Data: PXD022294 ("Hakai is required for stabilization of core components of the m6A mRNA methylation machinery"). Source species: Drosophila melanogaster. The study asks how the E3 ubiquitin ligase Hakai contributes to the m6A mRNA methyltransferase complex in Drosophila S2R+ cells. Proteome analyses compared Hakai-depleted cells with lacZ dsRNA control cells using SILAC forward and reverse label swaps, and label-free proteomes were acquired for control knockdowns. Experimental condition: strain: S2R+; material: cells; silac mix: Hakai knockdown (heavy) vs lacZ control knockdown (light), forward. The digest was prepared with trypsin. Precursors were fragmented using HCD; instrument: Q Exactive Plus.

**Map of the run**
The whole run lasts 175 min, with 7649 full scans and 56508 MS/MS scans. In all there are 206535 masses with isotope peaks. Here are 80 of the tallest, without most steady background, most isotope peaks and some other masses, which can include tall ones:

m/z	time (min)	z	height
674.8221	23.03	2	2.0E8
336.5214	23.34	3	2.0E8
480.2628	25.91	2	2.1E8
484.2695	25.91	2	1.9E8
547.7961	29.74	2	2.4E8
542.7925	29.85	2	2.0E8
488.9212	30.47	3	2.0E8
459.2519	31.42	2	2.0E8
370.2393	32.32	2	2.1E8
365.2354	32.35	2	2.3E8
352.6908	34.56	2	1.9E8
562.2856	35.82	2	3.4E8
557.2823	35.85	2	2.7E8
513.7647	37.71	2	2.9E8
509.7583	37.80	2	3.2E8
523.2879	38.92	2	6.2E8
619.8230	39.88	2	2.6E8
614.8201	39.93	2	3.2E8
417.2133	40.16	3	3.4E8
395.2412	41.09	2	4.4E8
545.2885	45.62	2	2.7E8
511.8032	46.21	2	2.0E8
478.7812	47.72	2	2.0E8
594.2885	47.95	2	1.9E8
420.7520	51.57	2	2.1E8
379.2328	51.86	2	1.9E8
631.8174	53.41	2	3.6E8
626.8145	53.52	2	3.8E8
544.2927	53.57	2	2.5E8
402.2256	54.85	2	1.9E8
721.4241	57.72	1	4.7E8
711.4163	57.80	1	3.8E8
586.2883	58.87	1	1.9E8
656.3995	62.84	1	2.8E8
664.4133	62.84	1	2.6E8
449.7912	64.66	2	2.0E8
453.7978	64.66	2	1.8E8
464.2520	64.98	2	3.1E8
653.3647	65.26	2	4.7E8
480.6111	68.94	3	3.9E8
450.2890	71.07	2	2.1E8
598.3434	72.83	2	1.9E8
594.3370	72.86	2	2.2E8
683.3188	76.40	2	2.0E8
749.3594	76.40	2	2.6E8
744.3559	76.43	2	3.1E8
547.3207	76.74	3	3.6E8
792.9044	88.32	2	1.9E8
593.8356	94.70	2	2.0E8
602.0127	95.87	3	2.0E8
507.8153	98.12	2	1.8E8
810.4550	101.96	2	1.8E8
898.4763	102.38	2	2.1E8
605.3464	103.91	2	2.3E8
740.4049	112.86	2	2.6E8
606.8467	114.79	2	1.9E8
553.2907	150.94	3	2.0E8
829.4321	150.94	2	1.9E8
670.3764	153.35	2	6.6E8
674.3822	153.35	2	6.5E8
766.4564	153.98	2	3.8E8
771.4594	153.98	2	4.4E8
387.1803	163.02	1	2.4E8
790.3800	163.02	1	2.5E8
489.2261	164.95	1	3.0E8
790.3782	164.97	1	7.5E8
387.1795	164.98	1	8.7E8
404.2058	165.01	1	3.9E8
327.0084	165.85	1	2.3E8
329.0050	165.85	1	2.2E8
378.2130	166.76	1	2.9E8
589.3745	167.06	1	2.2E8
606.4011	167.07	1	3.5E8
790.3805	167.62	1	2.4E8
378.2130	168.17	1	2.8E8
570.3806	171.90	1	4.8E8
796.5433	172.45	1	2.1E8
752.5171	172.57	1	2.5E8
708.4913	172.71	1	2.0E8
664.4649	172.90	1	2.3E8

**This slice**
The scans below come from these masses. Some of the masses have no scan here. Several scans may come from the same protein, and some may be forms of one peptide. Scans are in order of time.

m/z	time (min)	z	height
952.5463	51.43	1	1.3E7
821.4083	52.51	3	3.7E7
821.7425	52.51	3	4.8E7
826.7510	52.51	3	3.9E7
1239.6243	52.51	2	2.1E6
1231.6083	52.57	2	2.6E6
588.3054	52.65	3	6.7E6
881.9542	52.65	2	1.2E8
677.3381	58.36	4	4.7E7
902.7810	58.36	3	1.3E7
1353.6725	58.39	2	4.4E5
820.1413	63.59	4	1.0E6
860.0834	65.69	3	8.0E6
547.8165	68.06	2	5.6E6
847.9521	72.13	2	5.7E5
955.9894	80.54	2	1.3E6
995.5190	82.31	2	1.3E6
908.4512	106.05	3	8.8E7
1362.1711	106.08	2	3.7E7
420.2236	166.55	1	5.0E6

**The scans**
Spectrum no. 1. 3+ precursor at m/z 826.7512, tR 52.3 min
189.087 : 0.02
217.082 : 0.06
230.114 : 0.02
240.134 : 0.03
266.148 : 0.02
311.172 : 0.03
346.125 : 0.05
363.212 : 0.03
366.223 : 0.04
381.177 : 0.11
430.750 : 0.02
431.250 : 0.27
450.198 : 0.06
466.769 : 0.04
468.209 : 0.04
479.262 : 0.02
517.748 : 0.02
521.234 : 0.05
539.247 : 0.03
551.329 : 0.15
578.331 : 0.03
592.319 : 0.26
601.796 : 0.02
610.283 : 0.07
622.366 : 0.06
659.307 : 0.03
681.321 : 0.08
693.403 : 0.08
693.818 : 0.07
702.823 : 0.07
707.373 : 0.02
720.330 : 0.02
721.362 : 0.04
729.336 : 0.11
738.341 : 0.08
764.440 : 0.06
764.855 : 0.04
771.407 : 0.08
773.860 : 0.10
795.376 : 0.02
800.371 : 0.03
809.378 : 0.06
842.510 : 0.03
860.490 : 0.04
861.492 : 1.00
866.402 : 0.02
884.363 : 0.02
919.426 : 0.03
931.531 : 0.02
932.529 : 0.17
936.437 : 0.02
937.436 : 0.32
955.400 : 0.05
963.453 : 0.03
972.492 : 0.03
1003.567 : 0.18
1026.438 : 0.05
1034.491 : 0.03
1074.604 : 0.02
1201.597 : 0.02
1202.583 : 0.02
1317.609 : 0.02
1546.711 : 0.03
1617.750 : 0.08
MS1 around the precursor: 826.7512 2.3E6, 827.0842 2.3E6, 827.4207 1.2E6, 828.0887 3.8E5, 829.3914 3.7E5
Proposed peptide: SEEPEK[Label:13C(6)15N(2)]SAAPPADSAAAPAAAPAVEK[Label:13C(6)15N(2)]
Chance of being right: 0.99
Protein: Failed axon connections (fax, Q95RI5)
Peak identities: 861.492 is y9, 937.436 is b9, 431.250 is y9^2+, 592.319 is PEK[Label:13C(6)15N(2)]SAA internal, 1003.567 is y11, 932.529 is y10, 551.329 is y5, 381.177 is PPAD internal, 729.336 is b15-18^2+, 773.860 is b16^2+, 771.407 is y17^2+, 738.341 is b15^2+, 693.403 is y7, 1617.750 is b17, 693.818 is b14-18^2+, 702.823 is b14^2+, 764.440 is y8, 622.366 is y6, 217.082 is b2, 809.378 is b17^2+, 346.125 is b3, 466.769 is y10^2+, 468.209 is PPADS internal, 366.223 is K[Label:13C(6)15N(2)]SAA internal, 764.855 is b16-18^2+, 311.172 is AAAP internal, 539.247 is PPADSA internal, 659.307 is b13^2+, 800.371 is b17-18^2+, 363.212 is PEK[Label:13C(6)15N(2)] internal, 240.134 is AAP internal, 1546.711 is b16, 1034.491 is b10, 919.426 is b9-18, 1202.583 is b12, 189.087 is a2, 517.748 is b10^2+, 1074.604 is y12, 230.114 is SAA internal, 266.148 is APP internal, 479.262 is PAAAPA internal, 866.402 is b8, 1317.609 is b13, 601.796 is b12^2+

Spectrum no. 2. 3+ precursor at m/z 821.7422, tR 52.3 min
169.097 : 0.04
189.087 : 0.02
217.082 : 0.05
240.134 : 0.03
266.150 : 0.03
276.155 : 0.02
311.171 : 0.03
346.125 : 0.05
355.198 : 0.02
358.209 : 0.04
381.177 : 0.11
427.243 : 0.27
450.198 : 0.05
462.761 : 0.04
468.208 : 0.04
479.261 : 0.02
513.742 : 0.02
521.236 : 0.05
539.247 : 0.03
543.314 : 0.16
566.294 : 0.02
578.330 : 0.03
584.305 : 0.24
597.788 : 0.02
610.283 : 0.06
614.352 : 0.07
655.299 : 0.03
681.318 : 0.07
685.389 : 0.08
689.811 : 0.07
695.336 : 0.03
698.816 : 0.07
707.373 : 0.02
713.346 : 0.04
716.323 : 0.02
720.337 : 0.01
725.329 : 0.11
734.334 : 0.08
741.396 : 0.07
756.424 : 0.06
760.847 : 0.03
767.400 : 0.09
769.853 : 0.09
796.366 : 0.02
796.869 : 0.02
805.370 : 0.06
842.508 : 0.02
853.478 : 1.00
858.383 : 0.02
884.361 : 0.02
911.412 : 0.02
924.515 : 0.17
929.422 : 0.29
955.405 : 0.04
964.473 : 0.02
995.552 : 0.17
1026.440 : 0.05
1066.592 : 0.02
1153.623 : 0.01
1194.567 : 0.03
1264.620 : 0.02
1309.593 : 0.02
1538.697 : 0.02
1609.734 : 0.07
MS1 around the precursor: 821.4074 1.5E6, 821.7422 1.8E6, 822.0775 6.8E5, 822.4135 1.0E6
Proposed peptide: SEEPEKSAAPPADSAAAPAAAPAVEK picked at isotope +1
Chance of being right: 0.99
Protein: Failed axon connections (fax, Q95RI5)
Peak identities: 853.478 is y9, 929.422 is b9, 427.243 is y9^2+, 584.305 is PEKSAA internal, 924.515 is y10, 995.552 is y11, 543.314 is y5, 725.329 is b15-18^2+, 381.177 is PPAD internal, 767.400 is y17^2+, 769.853 is b16^2+, 685.389 is y7, 734.334 is b15^2+, 698.816 is b14^2+, 689.811 is b14-18^2+, 614.352 is y6, 1609.734 is b17, 805.370 is b17^2+, 756.424 is y8, 217.082 is b2, 346.125 is b3, 462.761 is y10^2+, 468.208 is PPADS internal, 358.209 is KSAA internal, 169.097 is AP internal, 311.171 is AAAP internal, 655.299 is b13^2+, 1194.567 is b12, 760.847 is b16-18^2+, 240.134 is AAP internal, 539.247 is PPADSA internal, 266.150 is APP internal, 597.788 is b12^2+, 1066.592 is y12, 1538.697 is b16, 911.412 is b9-18, 858.383 is b8, 355.198 is PEK internal, 796.869 is b17-18^2+ 13C, 513.742 is b10^2+, 276.155 is y2, 1309.593 is b13, 796.366 is b17-18^2+, 479.261 is PAAAPA internal, 189.087 is a2, 1153.623 is y13

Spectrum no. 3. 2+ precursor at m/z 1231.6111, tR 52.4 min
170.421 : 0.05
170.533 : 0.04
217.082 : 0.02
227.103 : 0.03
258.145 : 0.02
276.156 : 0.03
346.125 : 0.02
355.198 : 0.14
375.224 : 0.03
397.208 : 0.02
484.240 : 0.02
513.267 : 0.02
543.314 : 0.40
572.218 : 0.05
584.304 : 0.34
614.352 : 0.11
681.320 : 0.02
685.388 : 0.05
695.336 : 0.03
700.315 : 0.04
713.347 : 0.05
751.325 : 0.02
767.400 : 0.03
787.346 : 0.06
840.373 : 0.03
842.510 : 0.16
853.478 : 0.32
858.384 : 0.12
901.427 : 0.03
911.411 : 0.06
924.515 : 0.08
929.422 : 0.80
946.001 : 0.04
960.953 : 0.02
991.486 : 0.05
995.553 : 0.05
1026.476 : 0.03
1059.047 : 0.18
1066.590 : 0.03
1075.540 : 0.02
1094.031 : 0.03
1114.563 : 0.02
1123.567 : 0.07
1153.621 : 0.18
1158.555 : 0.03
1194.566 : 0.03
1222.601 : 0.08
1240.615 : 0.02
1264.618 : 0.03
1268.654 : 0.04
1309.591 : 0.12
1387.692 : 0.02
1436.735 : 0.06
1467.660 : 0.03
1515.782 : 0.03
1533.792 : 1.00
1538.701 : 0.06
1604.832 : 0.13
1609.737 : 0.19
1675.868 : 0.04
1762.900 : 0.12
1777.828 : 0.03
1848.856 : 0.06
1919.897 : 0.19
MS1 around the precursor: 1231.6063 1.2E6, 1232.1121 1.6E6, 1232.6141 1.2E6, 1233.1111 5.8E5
Proposed peptide: SEEPEKSAAPPADSAAAPAAAPAVEK
Chance of being right: 0.99
Protein: Failed axon connections (fax, Q95RI5)
Peak identities: 1533.792 is y17, 929.422 is b9, 543.314 is y5, 584.304 is PEKSAA internal, 853.478 is y9, 1609.737 is b17, 1919.897 is b21, 1059.047 is y23^2+, 1153.621 is y13, 355.198 is PEK internal, 1604.832 is y18, 1762.900 is y20, 858.384 is b8, 1309.591 is b13, 614.352 is y6, 924.515 is y10, 1222.601 is prec-18^2+, 1123.567 is y24^2+, 787.346 is b7, 911.411 is b9-18, 1848.856 is b20, 1436.735 is y16, 1538.701 is b16, 685.388 is y7, 572.218 is b5, 995.553 is y11, 946.001 is y21^2+, 1268.654 is y14, 700.315 is b6, 1675.868 is y19, 840.373 is b8-18, 1158.555 is b25^2+, 1026.476 is b10, 375.224 is y3, 1194.566 is b12, 1515.782 is y17-18, 1066.590 is y12, 1094.031 is b24^2+, 767.400 is y17^2+, 901.427 is a9, 227.103 is EP internal, 1777.828 is b19, 276.156 is y2, 1467.660 is b15, 1114.563 is y24-18^2+, 397.208 is PAVE internal, 484.240 is EPEK internal, 346.125 is b3, 258.145 is y2-18, 217.082 is b2, 513.267 is PEKSA internal

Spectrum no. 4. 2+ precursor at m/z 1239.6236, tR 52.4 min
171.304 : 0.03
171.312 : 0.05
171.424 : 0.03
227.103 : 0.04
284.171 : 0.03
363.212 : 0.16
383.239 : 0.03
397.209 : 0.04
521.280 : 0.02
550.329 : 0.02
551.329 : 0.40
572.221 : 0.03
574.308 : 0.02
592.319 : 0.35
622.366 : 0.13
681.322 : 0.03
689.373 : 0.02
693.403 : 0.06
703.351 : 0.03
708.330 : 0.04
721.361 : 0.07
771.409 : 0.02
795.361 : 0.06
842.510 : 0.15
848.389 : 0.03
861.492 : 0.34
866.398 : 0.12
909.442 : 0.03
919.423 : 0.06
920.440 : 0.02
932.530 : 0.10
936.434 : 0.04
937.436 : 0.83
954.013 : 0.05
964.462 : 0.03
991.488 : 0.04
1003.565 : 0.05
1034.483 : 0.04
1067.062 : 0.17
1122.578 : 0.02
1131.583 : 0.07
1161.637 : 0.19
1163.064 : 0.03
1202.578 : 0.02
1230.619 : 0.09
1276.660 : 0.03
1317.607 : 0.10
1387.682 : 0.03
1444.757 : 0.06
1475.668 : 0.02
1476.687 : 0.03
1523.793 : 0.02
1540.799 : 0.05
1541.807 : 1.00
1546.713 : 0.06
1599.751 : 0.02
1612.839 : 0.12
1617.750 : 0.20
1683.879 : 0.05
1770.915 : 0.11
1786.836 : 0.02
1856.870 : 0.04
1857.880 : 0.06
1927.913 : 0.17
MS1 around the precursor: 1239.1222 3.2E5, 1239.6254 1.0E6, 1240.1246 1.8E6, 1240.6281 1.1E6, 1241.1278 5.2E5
The same neutral mass as scan 1, at another charge and at about the same time. The peaks in common include that scan's b17, y5, y6, y7, y9, y10, y11 and y17^2+.
Proposed peptide: SEEPEK[Label:13C(6)15N(2)]SAAPPADSAAAPAAAPAVEK[Label:13C(6)15N(2)]
Chance of being right: 0.99
Protein: Failed axon connections (fax, Q95RI5)
Peak identities: 1541.807 is y17, 937.436 is b9, 551.329 is y5, 592.319 is PEK[Label:13C(6)15N(2)]SAA internal, 861.492 is y9, 1617.750 is b17, 1161.637 is y13, 1067.062 is y23^2+, 1927.913 is b21, 363.212 is PEK[Label:13C(6)15N(2)] internal, 622.366 is y6, 866.398 is b8, 1612.839 is y18, 1770.915 is y20, 1317.607 is b13, 932.530 is y10, 1230.619 is prec-18^2+, 1131.583 is y24^2+, 795.361 is b7, 919.423 is b9-18, 1444.757 is y16, 693.403 is y7, 1857.880 is b20 13C, 1546.713 is b16, 1683.879 is y19, 1003.565 is y11, 954.013 is y21^2+, 227.103 is EP internal, 708.330 is b6, 1856.870 is b20, 1034.483 is b10, 397.209 is PAVE internal, 572.221 is b5, 909.442 is a9, 848.389 is b8-18, 1276.660 is y14, 964.462 is b21^2+, 284.171 is y2, 383.239 is y3, 1202.578 is b12, 1475.668 is b15, 1523.793 is y17-18, 1122.578 is y24-18^2+, 771.409 is y17^2+, 1599.751 is b17-18, 521.280 is PEK[Label:13C(6)15N(2)]SA internal

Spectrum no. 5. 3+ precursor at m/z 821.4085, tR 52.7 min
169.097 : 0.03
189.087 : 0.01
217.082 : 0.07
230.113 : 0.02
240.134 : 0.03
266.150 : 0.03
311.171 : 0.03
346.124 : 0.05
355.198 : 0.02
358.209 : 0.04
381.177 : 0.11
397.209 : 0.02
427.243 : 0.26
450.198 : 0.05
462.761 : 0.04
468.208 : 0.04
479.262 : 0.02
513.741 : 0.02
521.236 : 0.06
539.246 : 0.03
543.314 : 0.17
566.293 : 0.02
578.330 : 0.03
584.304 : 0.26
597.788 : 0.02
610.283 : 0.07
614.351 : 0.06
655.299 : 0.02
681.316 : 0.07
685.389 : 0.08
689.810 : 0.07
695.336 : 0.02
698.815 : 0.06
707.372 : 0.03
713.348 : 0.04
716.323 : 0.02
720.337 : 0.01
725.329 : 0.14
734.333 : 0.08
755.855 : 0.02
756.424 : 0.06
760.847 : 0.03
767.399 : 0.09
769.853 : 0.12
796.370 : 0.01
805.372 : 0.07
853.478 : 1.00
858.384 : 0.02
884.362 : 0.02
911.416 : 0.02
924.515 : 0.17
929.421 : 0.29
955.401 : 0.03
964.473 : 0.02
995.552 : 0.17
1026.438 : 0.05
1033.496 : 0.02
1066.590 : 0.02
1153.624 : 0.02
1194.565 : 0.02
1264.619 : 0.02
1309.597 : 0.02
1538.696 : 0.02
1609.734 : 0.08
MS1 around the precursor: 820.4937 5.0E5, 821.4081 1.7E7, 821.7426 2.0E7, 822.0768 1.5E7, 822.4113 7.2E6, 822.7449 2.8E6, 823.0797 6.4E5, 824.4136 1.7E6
Same neutral mass as scan 3, in a different charge state and at about the same time. The peaks in common include scan 3's y6, y7, y9, y10, y11, y12, y13 and y17^2+.
Proposed peptide: SEEPEKSAAPPADSAAAPAAAPAVEK
Chance of being right: 0.99
Protein: Failed axon connections (fax, Q95RI5)
Peak identities: 853.478 is y9, 929.421 is b9, 427.243 is y9^2+, 584.304 is PEKSAA internal, 924.515 is y10, 995.552 is y11, 543.314 is y5, 725.329 is b15-18^2+, 769.853 is b16^2+, 381.177 is PPAD internal, 767.399 is y17^2+, 685.389 is y7, 1609.734 is b17, 734.333 is b15^2+, 689.810 is b14-18^2+, 805.372 is b17^2+, 217.082 is b2, 698.815 is b14^2+, 614.351 is y6, 756.424 is y8, 346.124 is b3, 358.209 is KSAA internal, 462.761 is y10^2+, 468.208 is PPADS internal, 760.847 is b16-18^2+, 169.097 is AP internal, 539.246 is PPADSA internal, 311.171 is AAAP internal, 240.134 is AAP internal, 266.150 is APP internal, 355.198 is PEK internal, 655.299 is b13^2+, 1194.565 is b12, 858.384 is b8, 1066.590 is y12, 911.416 is b9-18, 1538.696 is b16, 513.741 is b10^2+, 1309.597 is b13, 597.788 is b12^2+, 1153.624 is y13, 479.262 is PAAAPA internal, 230.113 is SAA internal, 397.209 is PAVE internal, 189.087 is a2, 796.370 is b17-18^2+

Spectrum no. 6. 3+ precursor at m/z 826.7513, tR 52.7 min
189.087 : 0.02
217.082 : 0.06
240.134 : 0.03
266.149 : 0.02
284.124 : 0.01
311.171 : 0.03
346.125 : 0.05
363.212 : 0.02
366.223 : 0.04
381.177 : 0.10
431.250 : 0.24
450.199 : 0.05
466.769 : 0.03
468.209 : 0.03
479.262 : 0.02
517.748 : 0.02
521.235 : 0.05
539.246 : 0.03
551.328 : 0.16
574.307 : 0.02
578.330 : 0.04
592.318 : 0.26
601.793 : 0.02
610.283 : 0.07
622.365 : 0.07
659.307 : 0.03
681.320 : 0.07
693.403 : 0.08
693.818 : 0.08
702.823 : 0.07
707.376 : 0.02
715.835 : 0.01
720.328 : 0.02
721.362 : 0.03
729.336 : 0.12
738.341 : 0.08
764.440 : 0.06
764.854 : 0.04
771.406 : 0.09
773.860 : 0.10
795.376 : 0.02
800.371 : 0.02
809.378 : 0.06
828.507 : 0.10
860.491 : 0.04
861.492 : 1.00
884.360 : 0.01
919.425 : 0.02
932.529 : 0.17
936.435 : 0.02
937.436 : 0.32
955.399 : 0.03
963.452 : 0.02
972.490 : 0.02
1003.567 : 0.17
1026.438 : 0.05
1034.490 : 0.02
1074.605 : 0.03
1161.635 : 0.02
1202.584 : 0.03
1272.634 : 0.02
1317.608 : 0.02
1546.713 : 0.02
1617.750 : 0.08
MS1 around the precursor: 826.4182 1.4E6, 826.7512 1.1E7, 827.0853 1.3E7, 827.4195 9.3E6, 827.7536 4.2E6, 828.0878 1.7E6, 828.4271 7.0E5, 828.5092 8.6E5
The same precursor as scan 1 and at about the same time. The peaks in common include that scan's y8, y9, y9^2+, y10, y10^2+, y11, y12 and y17^2+.
Proposed peptide: SEEPEK[Label:13C(6)15N(2)]SAAPPADSAAAPAAAPAVEK[Label:13C(6)15N(2)]
Chance of being right: 0.99
Protein: Failed axon connections (fax, Q95RI5)
Peak identities: 861.492 is y9, 937.436 is b9, 592.318 is PEK[Label:13C(6)15N(2)]SAA internal, 431.250 is y9^2+, 932.529 is y10, 1003.567 is y11, 551.328 is y5, 729.336 is b15-18^2+, 773.860 is b16^2+, 381.177 is PPAD internal, 771.406 is y17^2+, 693.818 is b14-18^2+, 693.403 is y7, 738.341 is b15^2+, 1617.750 is b17, 622.365 is y6, 702.823 is b14^2+, 809.378 is b17^2+, 764.440 is y8, 217.082 is b2, 346.125 is b3, 366.223 is K[Label:13C(6)15N(2)]SAA internal, 764.854 is b16-18^2+, 466.769 is y10^2+, 468.209 is PPADS internal, 659.307 is b13^2+, 311.171 is AAAP internal, 539.246 is PPADSA internal, 1202.584 is b12, 240.134 is AAP internal, 1074.605 is y12, 266.149 is APP internal, 363.212 is PEK[Label:13C(6)15N(2)] internal, 1034.490 is b10, 800.371 is b17-18^2+, 919.425 is b9-18, 1546.713 is b16, 517.748 is b10^2+, 1317.608 is b13, 601.793 is b12^2+, 479.262 is PAAAPA internal, 189.087 is a2, 1161.635 is y13, 284.124 is PAD internal

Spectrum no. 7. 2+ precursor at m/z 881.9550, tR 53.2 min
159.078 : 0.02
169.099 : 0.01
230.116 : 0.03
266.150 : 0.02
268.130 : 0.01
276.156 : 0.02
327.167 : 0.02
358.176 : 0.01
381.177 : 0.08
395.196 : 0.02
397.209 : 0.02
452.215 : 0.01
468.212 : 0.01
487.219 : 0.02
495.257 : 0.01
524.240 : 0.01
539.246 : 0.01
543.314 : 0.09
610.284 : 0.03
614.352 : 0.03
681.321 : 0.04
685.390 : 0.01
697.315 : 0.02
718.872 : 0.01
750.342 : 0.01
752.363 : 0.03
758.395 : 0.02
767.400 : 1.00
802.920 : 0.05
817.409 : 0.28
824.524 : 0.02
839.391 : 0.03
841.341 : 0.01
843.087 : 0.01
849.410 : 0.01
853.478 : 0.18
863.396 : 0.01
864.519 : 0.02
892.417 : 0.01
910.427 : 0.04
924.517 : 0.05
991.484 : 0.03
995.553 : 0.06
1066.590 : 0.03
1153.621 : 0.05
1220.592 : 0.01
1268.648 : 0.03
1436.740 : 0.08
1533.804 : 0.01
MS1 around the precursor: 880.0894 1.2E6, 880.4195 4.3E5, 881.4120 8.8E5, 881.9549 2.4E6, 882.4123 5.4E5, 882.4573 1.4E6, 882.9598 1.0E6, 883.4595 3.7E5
Relative to scan 5, the neutral mass is about 699.31 Da lighter. Recurring here: that scan's y6, y7, y9, y10, y11, y12, y13 and y17^2+. Shifted by that mass: that scan's b8 to 159.078 (b2 here), b9 to 230.116 (b3 here), b12 to 495.257 (b6 here), b13 to 610.284 (b7 here), b16 to 839.391 (b10 here).
Proposed peptide: SAAPPADSAAAPAAAPAVEK
Chance of being right: 0.99
Protein: Failed axon connections (fax, Q95RI5)
Peak identities: 767.400 is y17^2+, 853.478 is y9, 543.314 is y5, 1436.740 is y16, 381.177 is PPAD internal, 995.553 is y11, 924.517 is y10, 802.920 is y18^2+, 1153.621 is y13, 910.427 is b11, 1268.648 is y14, 839.391 is b10, 610.284 is b7, 614.352 is y6, 230.116 is b3, 1066.590 is y12, 758.395 is y17-18^2+, 327.167 is b4, 266.150 is APP internal, 159.078 is b2, 276.156 is y2, 697.315 is b8, 397.209 is PAVE internal, 718.872 is y16^2+, 495.257 is b6, 169.099 is AP internal, 539.246 is PPADSA internal, 892.417 is b11-18, 468.212 is PPADS internal, 1533.804 is y17, 750.342 is b9-18, 1220.592 is b15, 685.390 is y7

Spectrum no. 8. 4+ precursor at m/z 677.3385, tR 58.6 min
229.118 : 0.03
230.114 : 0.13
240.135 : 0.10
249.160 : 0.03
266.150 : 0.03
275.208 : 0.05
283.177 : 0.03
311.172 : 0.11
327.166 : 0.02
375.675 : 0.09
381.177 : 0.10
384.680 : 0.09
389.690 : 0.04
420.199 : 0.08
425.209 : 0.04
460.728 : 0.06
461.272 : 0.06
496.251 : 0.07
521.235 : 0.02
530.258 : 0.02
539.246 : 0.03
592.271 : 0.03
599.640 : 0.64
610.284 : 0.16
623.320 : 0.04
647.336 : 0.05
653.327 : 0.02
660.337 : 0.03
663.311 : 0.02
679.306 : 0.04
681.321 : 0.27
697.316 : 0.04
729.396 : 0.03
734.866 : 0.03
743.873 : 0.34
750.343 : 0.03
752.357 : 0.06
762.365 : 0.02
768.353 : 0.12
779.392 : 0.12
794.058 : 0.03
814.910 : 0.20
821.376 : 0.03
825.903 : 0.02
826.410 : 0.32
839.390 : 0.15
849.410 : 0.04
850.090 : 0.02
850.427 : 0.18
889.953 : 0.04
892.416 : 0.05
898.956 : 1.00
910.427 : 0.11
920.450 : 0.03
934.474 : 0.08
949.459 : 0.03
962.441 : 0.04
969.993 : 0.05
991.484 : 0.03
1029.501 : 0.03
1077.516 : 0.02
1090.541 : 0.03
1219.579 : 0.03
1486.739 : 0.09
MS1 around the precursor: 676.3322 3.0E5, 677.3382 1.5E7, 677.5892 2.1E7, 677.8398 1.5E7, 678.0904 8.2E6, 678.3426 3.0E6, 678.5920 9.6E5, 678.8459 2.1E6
Compared with scan 7, the neutral mass is about 943.43 Da heavier. Recurring here: that scan's b3, b4, b7, b8, b10 and b11. Moved by the same mass: that scan's y2 to 1219.579 (y11 here), y5 to 1486.739 (y14 here).
Proposed peptide: SAAPPADSAAAPAAAPAVEKAEDADGEKK
Chance of being right: 0.98
Protein: Failed axon connections (fax, Q95RI5)
Peak identities: 898.956 is y18^2+, 599.640 is y18^3+, 743.873 is y14^2+, 826.410 is y26^3+, 814.910 is y16^2+, 850.427 is y17^2+, 610.284 is b7, 839.390 is b10, 230.114 is b3, 779.392 is y15^2+, 768.353 is b9, 910.427 is b11, 311.172 is AAAP internal, 381.177 is PPAD internal, 240.135 is AAP internal, 1486.739 is y14, 934.474 is y19^2+, 496.251 is y14^3+, 461.272 is y4, 969.993 is y20^2+, 647.336 is y6, 892.416 is b11-18, 275.208 is y2, 962.441 is y9, 697.316 is b8, 623.320 is y19^3+, 679.306 is b8-18, 889.953 is y18-18^2+, 539.246 is PPADSA internal, 821.376 is b10-18, 1219.579 is y11, 750.343 is b9-18, 794.058 is y25^3+, 1090.541 is y10, 266.150 is APP internal, 734.866 is y14-18^2+, 229.118 is VE internal, 592.271 is b7-18, 327.166 is b4, 762.365 is y7, 850.090 is y27^3+

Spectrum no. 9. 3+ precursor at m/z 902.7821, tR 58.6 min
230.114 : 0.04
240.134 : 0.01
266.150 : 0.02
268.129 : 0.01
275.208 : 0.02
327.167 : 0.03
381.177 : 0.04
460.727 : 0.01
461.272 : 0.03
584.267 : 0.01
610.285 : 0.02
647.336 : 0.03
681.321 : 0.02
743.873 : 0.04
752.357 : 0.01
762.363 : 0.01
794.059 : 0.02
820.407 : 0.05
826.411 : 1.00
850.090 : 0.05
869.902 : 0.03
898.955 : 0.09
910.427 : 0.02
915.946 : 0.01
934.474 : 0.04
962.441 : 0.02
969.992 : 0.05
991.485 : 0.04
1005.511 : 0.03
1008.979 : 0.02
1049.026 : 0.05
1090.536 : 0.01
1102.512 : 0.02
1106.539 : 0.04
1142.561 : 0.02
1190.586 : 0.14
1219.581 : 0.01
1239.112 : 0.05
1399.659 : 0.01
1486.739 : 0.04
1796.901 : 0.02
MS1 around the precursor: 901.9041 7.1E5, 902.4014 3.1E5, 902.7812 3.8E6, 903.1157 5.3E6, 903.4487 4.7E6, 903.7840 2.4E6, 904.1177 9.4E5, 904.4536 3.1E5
The same neutral mass as scan 8, at another charge and at about the same time. Recurring here: that scan's y11, y14, y14^2+, y18^2+, y19^2+, y20^2+, y26^3+ and y27^3+.
Proposed peptide: SAAPPADSAAAPAAAPAVEKAEDADGEKK
Chance of being right: 0.99
Protein: Failed axon connections (fax, Q95RI5)
Peak identities: 826.411 is y26^3+, 1190.586 is y25^2+, 898.955 is y18^2+, 1239.112 is y26^2+, 850.090 is y27^3+, 1049.026 is y22^2+, 969.992 is y20^2+, 381.177 is PPAD internal, 743.873 is y14^2+, 934.474 is y19^2+, 1486.739 is y14, 1106.539 is y23^2+, 230.114 is b3, 461.272 is y4, 647.336 is y6, 1005.511 is y21^2+, 327.167 is b4, 610.285 is b7, 962.441 is y9, 1796.901 is y18, 266.150 is APP internal, 275.208 is y2, 910.427 is b11, 1219.581 is y11, 240.134 is AAP internal, 1090.536 is y10, 762.363 is y7

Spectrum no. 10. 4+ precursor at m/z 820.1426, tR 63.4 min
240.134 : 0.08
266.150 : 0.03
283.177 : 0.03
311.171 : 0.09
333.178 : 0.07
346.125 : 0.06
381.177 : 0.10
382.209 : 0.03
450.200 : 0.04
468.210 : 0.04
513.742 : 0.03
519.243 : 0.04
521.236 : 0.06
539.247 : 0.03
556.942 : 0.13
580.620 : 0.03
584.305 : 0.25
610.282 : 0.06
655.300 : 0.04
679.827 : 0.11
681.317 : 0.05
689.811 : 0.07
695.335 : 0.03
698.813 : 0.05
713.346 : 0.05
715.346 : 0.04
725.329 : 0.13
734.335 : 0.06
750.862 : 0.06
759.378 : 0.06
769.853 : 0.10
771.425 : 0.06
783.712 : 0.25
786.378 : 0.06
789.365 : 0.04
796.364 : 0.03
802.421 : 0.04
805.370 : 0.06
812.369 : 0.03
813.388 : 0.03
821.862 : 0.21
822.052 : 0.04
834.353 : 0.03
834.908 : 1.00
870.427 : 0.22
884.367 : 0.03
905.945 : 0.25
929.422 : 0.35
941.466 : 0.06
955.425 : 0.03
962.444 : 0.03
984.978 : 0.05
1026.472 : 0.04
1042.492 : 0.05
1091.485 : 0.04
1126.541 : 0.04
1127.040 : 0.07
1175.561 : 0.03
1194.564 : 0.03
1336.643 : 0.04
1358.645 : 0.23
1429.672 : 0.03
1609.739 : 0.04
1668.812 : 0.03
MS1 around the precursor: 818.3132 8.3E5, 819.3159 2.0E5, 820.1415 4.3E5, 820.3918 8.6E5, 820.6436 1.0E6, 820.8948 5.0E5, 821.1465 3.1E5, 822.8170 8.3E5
Compared with scan 3, the neutral mass is about 815.33 Da heavier. Recurring here: that scan's b3, b9, b10, b12 and b17. Shifted by that mass: scan 3's y2 to 1091.485 (y10 here), y5 to 1358.645 (y13 here), y6 to 1429.672 (y14 here), y9 to 1668.812 (y17 here).
Proposed peptide: SEEPEKSAAPPADSAAAPAAAPAVEKAEDADGEK
Chance of being right: 0.99
Protein: Failed axon connections (fax, Q95RI5)
Peak identities: 834.908 is y17^2+, 929.422 is b9, 584.305 is PEKSAA internal, 905.945 is y19^2+, 783.712 is y25^3+, 1358.645 is y13, 870.427 is y18^2+, 556.942 is y17^3+, 725.329 is b15-18^2+, 679.827 is y13^2+, 769.853 is b16^2+, 381.177 is PPAD internal, 311.171 is AAAP internal, 240.134 is AAP internal, 689.811 is b14-18^2+, 333.178 is y3, 1127.040 is y24^2+ 13C, 734.335 is b15^2+, 805.370 is b17^2+, 786.378 is y16^2+, 346.125 is b3, 750.862 is y15^2+, 941.466 is y20^2+, 698.813 is b14^2+, 1042.492 is y22^2+, 984.978 is y21^2+, 715.346 is y14^2+, 1126.541 is y24^2+, 1091.485 is y10, 655.300 is b13^2+, 468.210 is PPADS internal, 519.243 is y5, 1026.472 is b10, 1609.739 is b17, 1668.812 is y17, 1429.672 is y14, 962.444 is y9, 513.742 is b10^2+, 580.620 is y18^3+, 695.335 is y22^3+, 266.150 is APP internal, 1194.564 is b12, 539.247 is PPADSA internal, 796.364 is b17-18^2+, 834.353 is y8

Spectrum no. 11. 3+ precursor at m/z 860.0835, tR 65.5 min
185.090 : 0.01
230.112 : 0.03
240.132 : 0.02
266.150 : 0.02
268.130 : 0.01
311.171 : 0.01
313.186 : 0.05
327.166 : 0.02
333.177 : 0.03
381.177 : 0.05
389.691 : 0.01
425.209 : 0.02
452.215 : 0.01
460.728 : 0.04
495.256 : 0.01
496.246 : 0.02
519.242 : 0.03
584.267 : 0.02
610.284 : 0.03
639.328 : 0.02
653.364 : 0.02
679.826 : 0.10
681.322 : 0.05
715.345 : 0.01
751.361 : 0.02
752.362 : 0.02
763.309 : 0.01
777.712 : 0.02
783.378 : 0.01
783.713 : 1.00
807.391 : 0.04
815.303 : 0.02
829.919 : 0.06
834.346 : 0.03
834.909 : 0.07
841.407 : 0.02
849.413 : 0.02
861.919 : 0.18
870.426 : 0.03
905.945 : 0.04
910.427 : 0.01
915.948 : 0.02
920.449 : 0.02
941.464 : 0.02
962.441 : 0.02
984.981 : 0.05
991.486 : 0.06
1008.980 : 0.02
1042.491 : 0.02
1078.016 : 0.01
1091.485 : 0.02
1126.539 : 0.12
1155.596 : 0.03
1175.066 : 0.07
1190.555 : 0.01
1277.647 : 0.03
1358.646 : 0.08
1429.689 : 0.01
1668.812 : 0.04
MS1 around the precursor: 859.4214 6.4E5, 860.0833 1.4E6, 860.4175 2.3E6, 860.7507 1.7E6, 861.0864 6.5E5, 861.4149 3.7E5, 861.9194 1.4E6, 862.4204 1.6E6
Against scan 9, this peptide measures about 128.10 Da lighter. Shared peaks include that scan's b3, b4, b7 and b11. Moved by the same mass: that scan's y4 to 333.177 (y3 here), y6 to 519.242 (y5 here), y9 to 834.346 (y8 here), y10 to 962.441 (y9 here), y11 to 1091.485 (y10 here).
Proposed peptide: SAAPPADSAAAPAAAPAVEKAEDADGEK
Chance of being right: 0.99
Protein: Failed axon connections (fax, Q95RI5)
Peak identities: 783.713 is y25^3+, 861.919 is y18-17^2+, 1126.539 is y24^2+, 679.826 is y13^2+, 1358.646 is y13, 1175.066 is y25^2+, 834.909 is y17^2+, 381.177 is PPAD internal, 984.981 is y21^2+, 1668.812 is y17, 807.391 is y26^3+, 905.945 is y19^2+, 870.426 is y18^2+, 333.177 is y3, 230.112 is b3, 519.242 is y5, 610.284 is b7, 834.346 is y8, 1042.491 is y22^2+, 941.464 is y20^2+, 327.166 is b4, 240.132 is AAP internal, 1091.485 is y10, 266.150 is APP internal, 962.441 is y9, 763.309 is y7, 1078.016 is y23^2+, 715.345 is y14^2+, 910.427 is b11, 1190.555 is y11, 1429.689 is y14, 311.171 is AAAP internal, 495.256 is b6

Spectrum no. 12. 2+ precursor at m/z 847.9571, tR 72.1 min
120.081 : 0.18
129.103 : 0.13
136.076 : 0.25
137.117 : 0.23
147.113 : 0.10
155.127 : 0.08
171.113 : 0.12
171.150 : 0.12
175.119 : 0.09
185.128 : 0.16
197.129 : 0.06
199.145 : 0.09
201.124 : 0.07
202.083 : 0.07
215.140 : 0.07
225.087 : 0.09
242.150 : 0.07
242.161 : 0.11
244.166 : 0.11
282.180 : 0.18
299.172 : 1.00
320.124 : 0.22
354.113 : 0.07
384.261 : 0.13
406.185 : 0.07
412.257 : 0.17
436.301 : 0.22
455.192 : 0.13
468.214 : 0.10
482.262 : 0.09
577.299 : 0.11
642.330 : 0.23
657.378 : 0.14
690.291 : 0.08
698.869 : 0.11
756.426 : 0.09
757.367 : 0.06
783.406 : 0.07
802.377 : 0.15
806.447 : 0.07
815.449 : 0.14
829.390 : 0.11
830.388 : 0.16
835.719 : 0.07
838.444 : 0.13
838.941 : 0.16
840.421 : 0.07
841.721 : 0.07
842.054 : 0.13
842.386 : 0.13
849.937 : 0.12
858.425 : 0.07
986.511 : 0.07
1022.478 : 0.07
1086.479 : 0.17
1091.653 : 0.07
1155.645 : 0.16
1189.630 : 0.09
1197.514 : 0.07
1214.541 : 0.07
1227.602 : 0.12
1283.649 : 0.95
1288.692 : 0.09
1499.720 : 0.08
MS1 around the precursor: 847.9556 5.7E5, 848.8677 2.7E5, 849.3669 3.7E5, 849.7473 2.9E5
Proposed peptide: VAQIPAEETPAVAAAEK
Chance of being right: 0.90
Protein: Failed axon connections (fax, Q95RI5)
Peak identities: 299.172 is b3, 1283.649 is y13, 642.330 is y13^2+, 282.180 is IPA internal, 412.257 is b4, 838.941 is prec-18^2+, 384.261 is a4, 129.103 is y1-18, 171.113 is b2, 698.869 is y14^2+, 147.113 is y1, 756.426 is y8, 242.150 is AVA internal, 986.511 is y10

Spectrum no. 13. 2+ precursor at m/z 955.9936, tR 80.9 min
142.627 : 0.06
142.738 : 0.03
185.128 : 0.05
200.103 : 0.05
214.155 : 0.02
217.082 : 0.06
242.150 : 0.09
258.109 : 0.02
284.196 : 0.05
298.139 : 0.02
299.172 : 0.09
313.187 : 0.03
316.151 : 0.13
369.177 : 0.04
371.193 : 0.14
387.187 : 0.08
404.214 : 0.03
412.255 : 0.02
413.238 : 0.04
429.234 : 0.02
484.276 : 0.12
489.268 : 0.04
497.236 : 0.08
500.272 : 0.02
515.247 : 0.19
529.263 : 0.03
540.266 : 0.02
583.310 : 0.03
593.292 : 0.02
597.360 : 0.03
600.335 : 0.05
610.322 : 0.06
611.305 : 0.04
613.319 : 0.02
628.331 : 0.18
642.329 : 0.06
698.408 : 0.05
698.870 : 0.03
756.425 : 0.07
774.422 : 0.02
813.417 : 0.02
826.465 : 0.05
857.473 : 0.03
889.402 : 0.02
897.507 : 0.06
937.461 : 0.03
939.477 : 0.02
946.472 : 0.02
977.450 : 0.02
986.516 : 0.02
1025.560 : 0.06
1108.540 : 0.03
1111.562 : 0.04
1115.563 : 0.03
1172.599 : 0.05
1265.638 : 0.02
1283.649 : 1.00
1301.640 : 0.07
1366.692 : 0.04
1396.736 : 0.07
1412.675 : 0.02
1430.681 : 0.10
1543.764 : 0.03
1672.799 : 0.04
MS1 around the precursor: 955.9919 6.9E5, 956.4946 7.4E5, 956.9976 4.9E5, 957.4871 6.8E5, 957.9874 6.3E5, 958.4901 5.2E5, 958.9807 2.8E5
Compared with scan 12, this peptide measures about 216.07 Da heavier. Recurring here: scan 12's y8, y10, y13, y13^2+ and y14^2+. Shifted by that mass: that scan's b2 to 387.187 (b4 here), b3 to 515.247 (b5 here), b4 to 628.331 (b6 here).
Proposed peptide: SEVAQIPAEETPAVAAAEK
Chance of being right: 0.99
Protein: Failed axon connections (fax, Q95RI5)
Peak identities: 1283.649 is y13, 515.247 is b5, 628.331 is b6, 316.151 is b3, 242.150 is QI internal, 299.172 is VAQ internal, 387.187 is b4, 497.236 is b5-18, 756.425 is y8, 1396.736 is y14, 217.082 is b2, 642.329 is y13^2+, 610.322 is b6-18, 200.103 is AQ internal, 600.335 is a6, 611.305 is b6-17, 489.268 is y5, 369.177 is b4-18, 313.187 is AQI internal, 1115.563 is y11, 857.473 is y9, 698.870 is y14^2+, 412.255 is VAQI internal, 986.516 is y10, 1265.638 is y13-18, 298.139 is b3-18, 214.155 is QI-28 internal

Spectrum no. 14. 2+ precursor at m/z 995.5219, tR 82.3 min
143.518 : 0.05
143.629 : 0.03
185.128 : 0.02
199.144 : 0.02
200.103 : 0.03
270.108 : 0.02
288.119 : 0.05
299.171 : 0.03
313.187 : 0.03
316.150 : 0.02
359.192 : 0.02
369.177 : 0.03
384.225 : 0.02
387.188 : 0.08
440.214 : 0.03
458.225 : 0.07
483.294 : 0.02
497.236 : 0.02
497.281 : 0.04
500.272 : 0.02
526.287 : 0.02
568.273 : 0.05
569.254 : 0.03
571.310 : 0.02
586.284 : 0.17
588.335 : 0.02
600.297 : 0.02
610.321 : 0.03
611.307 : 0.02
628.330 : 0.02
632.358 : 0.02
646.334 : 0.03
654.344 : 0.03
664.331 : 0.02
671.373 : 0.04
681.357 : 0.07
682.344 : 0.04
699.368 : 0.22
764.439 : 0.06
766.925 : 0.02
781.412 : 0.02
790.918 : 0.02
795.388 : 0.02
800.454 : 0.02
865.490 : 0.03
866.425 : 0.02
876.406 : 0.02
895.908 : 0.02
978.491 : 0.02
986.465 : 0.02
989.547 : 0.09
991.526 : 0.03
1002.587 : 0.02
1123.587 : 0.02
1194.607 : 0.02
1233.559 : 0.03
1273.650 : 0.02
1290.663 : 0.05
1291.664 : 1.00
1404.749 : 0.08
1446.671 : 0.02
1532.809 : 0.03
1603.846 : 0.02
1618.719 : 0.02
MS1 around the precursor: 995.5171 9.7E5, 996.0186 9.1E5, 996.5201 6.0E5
Proposed peptide: ASEVAQIPAEETPAVAAAEK[Label:13C(6)15N(2)]
Chance of being right: 0.99
Protein: Failed axon connections (fax, Q95RI5)
Peak identities: 1291.664 is y13, 699.368 is b7, 586.284 is b6, 387.188 is b4, 1404.749 is y14, 458.225 is b5, 681.357 is b7-18, 764.439 is y8, 288.119 is b3, 568.273 is b6-18, 682.344 is b7-17, 671.373 is a7, 497.281 is y5, 646.334 is y13^2+, 200.103 is AQ internal, 313.187 is AQI internal, 440.214 is b5-18, 1532.809 is y15, 865.490 is y9, 299.171 is VAQ internal, 369.177 is b4-18, 569.254 is b6-17, 270.108 is b3-18, 359.192 is a4, 1273.650 is y13-18, 1603.846 is y16, 1194.607 is y12, 978.491 is b10-18, 316.150 is SEV internal

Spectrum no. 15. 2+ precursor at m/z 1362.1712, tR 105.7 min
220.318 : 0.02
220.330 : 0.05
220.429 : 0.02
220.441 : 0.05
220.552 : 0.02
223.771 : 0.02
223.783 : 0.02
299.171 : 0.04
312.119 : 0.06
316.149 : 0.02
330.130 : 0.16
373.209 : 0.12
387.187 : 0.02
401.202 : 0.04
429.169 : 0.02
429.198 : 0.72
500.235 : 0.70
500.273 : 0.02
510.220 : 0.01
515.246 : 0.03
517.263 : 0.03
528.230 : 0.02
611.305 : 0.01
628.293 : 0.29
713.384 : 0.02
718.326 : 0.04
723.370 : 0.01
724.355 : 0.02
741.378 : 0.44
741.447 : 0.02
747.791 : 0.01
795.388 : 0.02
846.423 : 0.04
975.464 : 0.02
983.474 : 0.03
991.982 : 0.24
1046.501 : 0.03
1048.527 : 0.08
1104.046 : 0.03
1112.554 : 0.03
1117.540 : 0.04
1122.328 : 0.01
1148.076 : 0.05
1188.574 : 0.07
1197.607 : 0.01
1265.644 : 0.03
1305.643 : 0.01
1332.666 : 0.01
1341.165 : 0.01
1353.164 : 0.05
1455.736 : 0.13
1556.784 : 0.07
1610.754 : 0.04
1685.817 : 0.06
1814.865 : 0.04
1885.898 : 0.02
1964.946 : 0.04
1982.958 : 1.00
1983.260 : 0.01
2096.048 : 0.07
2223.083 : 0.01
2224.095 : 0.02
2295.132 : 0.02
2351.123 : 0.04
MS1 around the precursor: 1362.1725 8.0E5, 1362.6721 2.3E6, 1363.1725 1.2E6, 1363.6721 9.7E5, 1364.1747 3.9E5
Proposed peptide: [Acetyl]-ASEVAQIPAEETPAVAAAEKSEEPEK
Chance of being right: 0.99
Protein: Failed axon connections (fax, Q95RI5)
Peak identities: 1982.958 is y19, 429.198 is b4, 500.235 is b5, 741.378 is b7, 628.293 is b6, 991.982 is y19^2+, 330.130 is b3, 1455.736 is y14, 373.209 is y3, 1048.527 is y20^2+, 1188.574 is y11, 1556.784 is y15, 2096.048 is y20, 1685.817 is y16, 312.119 is b3-18, 1148.076 is y22^2+, 1353.164 is prec-18^2+, 299.171 is VAQ internal, 846.423 is y7, 718.326 is y6, 1964.946 is y19-18, 2351.123 is b23, 1814.865 is y17, 401.202 is a4, 1117.540 is y10, 1104.046 is y21-17^2+, 1046.501 is y9, 1112.554 is y21^2+, 983.474 is y19-17^2+, 2224.095 is y21, 2295.132 is y22, 1885.898 is y18, 713.384 is a7, 975.464 is y8, 387.187 is SEVA internal, 724.355 is b7-17, 528.230 is PAEET internal, 316.149 is SEV internal, 723.370 is b7-18, 1197.607 is y23^2+, 1305.643 is y25^2+

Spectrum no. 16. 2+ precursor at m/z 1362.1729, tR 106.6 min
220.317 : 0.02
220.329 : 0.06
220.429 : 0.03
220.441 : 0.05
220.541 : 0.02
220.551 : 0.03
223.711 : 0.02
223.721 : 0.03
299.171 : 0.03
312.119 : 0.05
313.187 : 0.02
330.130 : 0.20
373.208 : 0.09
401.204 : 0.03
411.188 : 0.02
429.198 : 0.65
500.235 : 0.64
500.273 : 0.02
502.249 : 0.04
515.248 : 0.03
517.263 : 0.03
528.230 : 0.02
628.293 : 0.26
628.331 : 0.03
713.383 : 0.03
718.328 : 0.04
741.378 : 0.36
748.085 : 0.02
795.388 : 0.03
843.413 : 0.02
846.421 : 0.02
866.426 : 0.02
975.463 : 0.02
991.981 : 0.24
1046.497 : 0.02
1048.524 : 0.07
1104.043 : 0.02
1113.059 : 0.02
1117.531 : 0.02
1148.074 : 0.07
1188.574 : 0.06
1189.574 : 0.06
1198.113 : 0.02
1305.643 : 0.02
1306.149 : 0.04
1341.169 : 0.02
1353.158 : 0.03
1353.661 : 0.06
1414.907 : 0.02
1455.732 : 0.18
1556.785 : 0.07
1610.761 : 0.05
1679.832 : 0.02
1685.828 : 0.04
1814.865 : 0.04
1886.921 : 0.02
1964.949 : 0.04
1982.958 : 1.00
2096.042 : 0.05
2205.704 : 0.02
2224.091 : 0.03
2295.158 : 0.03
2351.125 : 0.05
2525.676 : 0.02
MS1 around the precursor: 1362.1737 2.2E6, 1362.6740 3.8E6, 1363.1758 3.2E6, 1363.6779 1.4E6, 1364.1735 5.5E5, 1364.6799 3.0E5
Same precursor as scan 15. Shared peaks include that scan's y17, y19, y19^2+, y20, y20^2+, y21, y22^2+ and y25^2+.
Proposed peptide: [Acetyl]-ASEVAQIPAEETPAVAAAEKSEEPEK
Chance of being right: 0.99
Protein: Failed axon connections (fax, Q95RI5)
Peak identities: 1982.958 is y19, 429.198 is b4, 500.235 is b5, 741.378 is b7, 628.293 is b6, 991.981 is y19^2+, 330.130 is b3, 1455.732 is y14, 373.208 is y3, 1148.074 is y22^2+, 1048.524 is y20^2+, 1556.785 is y15, 1353.661 is prec-17^2+, 1189.574 is y11 13C, 1188.574 is y11, 2096.042 is y20, 2351.125 is b23, 312.119 is b3-18, 1814.865 is y17, 1685.828 is y16, 502.249 is y4, 718.328 is y6, 1306.149 is y25^2+ 13C, 1964.949 is y19-18, 299.171 is VAQ internal, 1353.158 is prec-18^2+, 401.204 is a4, 2224.091 is y21, 713.383 is a7, 1117.531 is y10, 1046.497 is y9, 411.188 is b4-18, 846.421 is y7, 528.230 is PAEET internal, 313.187 is AQI internal, 1104.043 is y21-17^2+, 975.463 is y8, 1305.643 is y25^2+, 843.413 is y16^2+

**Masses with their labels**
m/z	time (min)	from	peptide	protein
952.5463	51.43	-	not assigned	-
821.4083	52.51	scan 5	SEEPEKSAAPPADSAAAPAAAPAVEK	fax
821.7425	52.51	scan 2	SEEPEKSAAPPADSAAAPAAAPAVEK picked at isotope +1	fax
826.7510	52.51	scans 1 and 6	SEEPEK[Label:13C(6)15N(2)]SAAPPADSAAAPAAAPAVEK[Label:13C(6)15N(2)]	fax
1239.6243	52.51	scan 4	SEEPEK[Label:13C(6)15N(2)]SAAPPADSAAAPAAAPAVEK[Label:13C(6)15N(2)]	fax
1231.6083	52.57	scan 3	SEEPEKSAAPPADSAAAPAAAPAVEK	fax
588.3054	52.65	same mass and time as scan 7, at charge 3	SAAPPADSAAAPAAAPAVEK	fax
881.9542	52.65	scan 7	SAAPPADSAAAPAAAPAVEK	fax
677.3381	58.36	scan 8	SAAPPADSAAAPAAAPAVEKAEDADGEKK	fax
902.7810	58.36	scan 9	SAAPPADSAAAPAAAPAVEKAEDADGEKK	fax
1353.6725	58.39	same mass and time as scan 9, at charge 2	SAAPPADSAAAPAAAPAVEKAEDADGEKK	fax
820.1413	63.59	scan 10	SEEPEKSAAPPADSAAAPAAAPAVEKAEDADGEK	fax
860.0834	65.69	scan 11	SAAPPADSAAAPAAAPAVEKAEDADGEK	fax
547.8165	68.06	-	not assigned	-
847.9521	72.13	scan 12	VAQIPAEETPAVAAAEK	fax
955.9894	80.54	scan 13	SEVAQIPAEETPAVAAAEK	fax
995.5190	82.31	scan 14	ASEVAQIPAEETPAVAAAEK[Label:13C(6)15N(2)]	fax
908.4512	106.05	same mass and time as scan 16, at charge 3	[Acetyl]-ASEVAQIPAEETPAVAAAEKSEEPEK	fax
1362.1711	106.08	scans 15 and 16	[Acetyl]-ASEVAQIPAEETPAVAAAEKSEEPEK	fax
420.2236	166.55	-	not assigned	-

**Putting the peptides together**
- Scans 1, 2, 3, 4, 5, 6, 7, 8, 9, 10, 11, 12, 13, 14, 15 and 16: 9 peptides of Failed axon connections (fax, Q95RI5). These scans cover residues 2-56 of its 418 residues.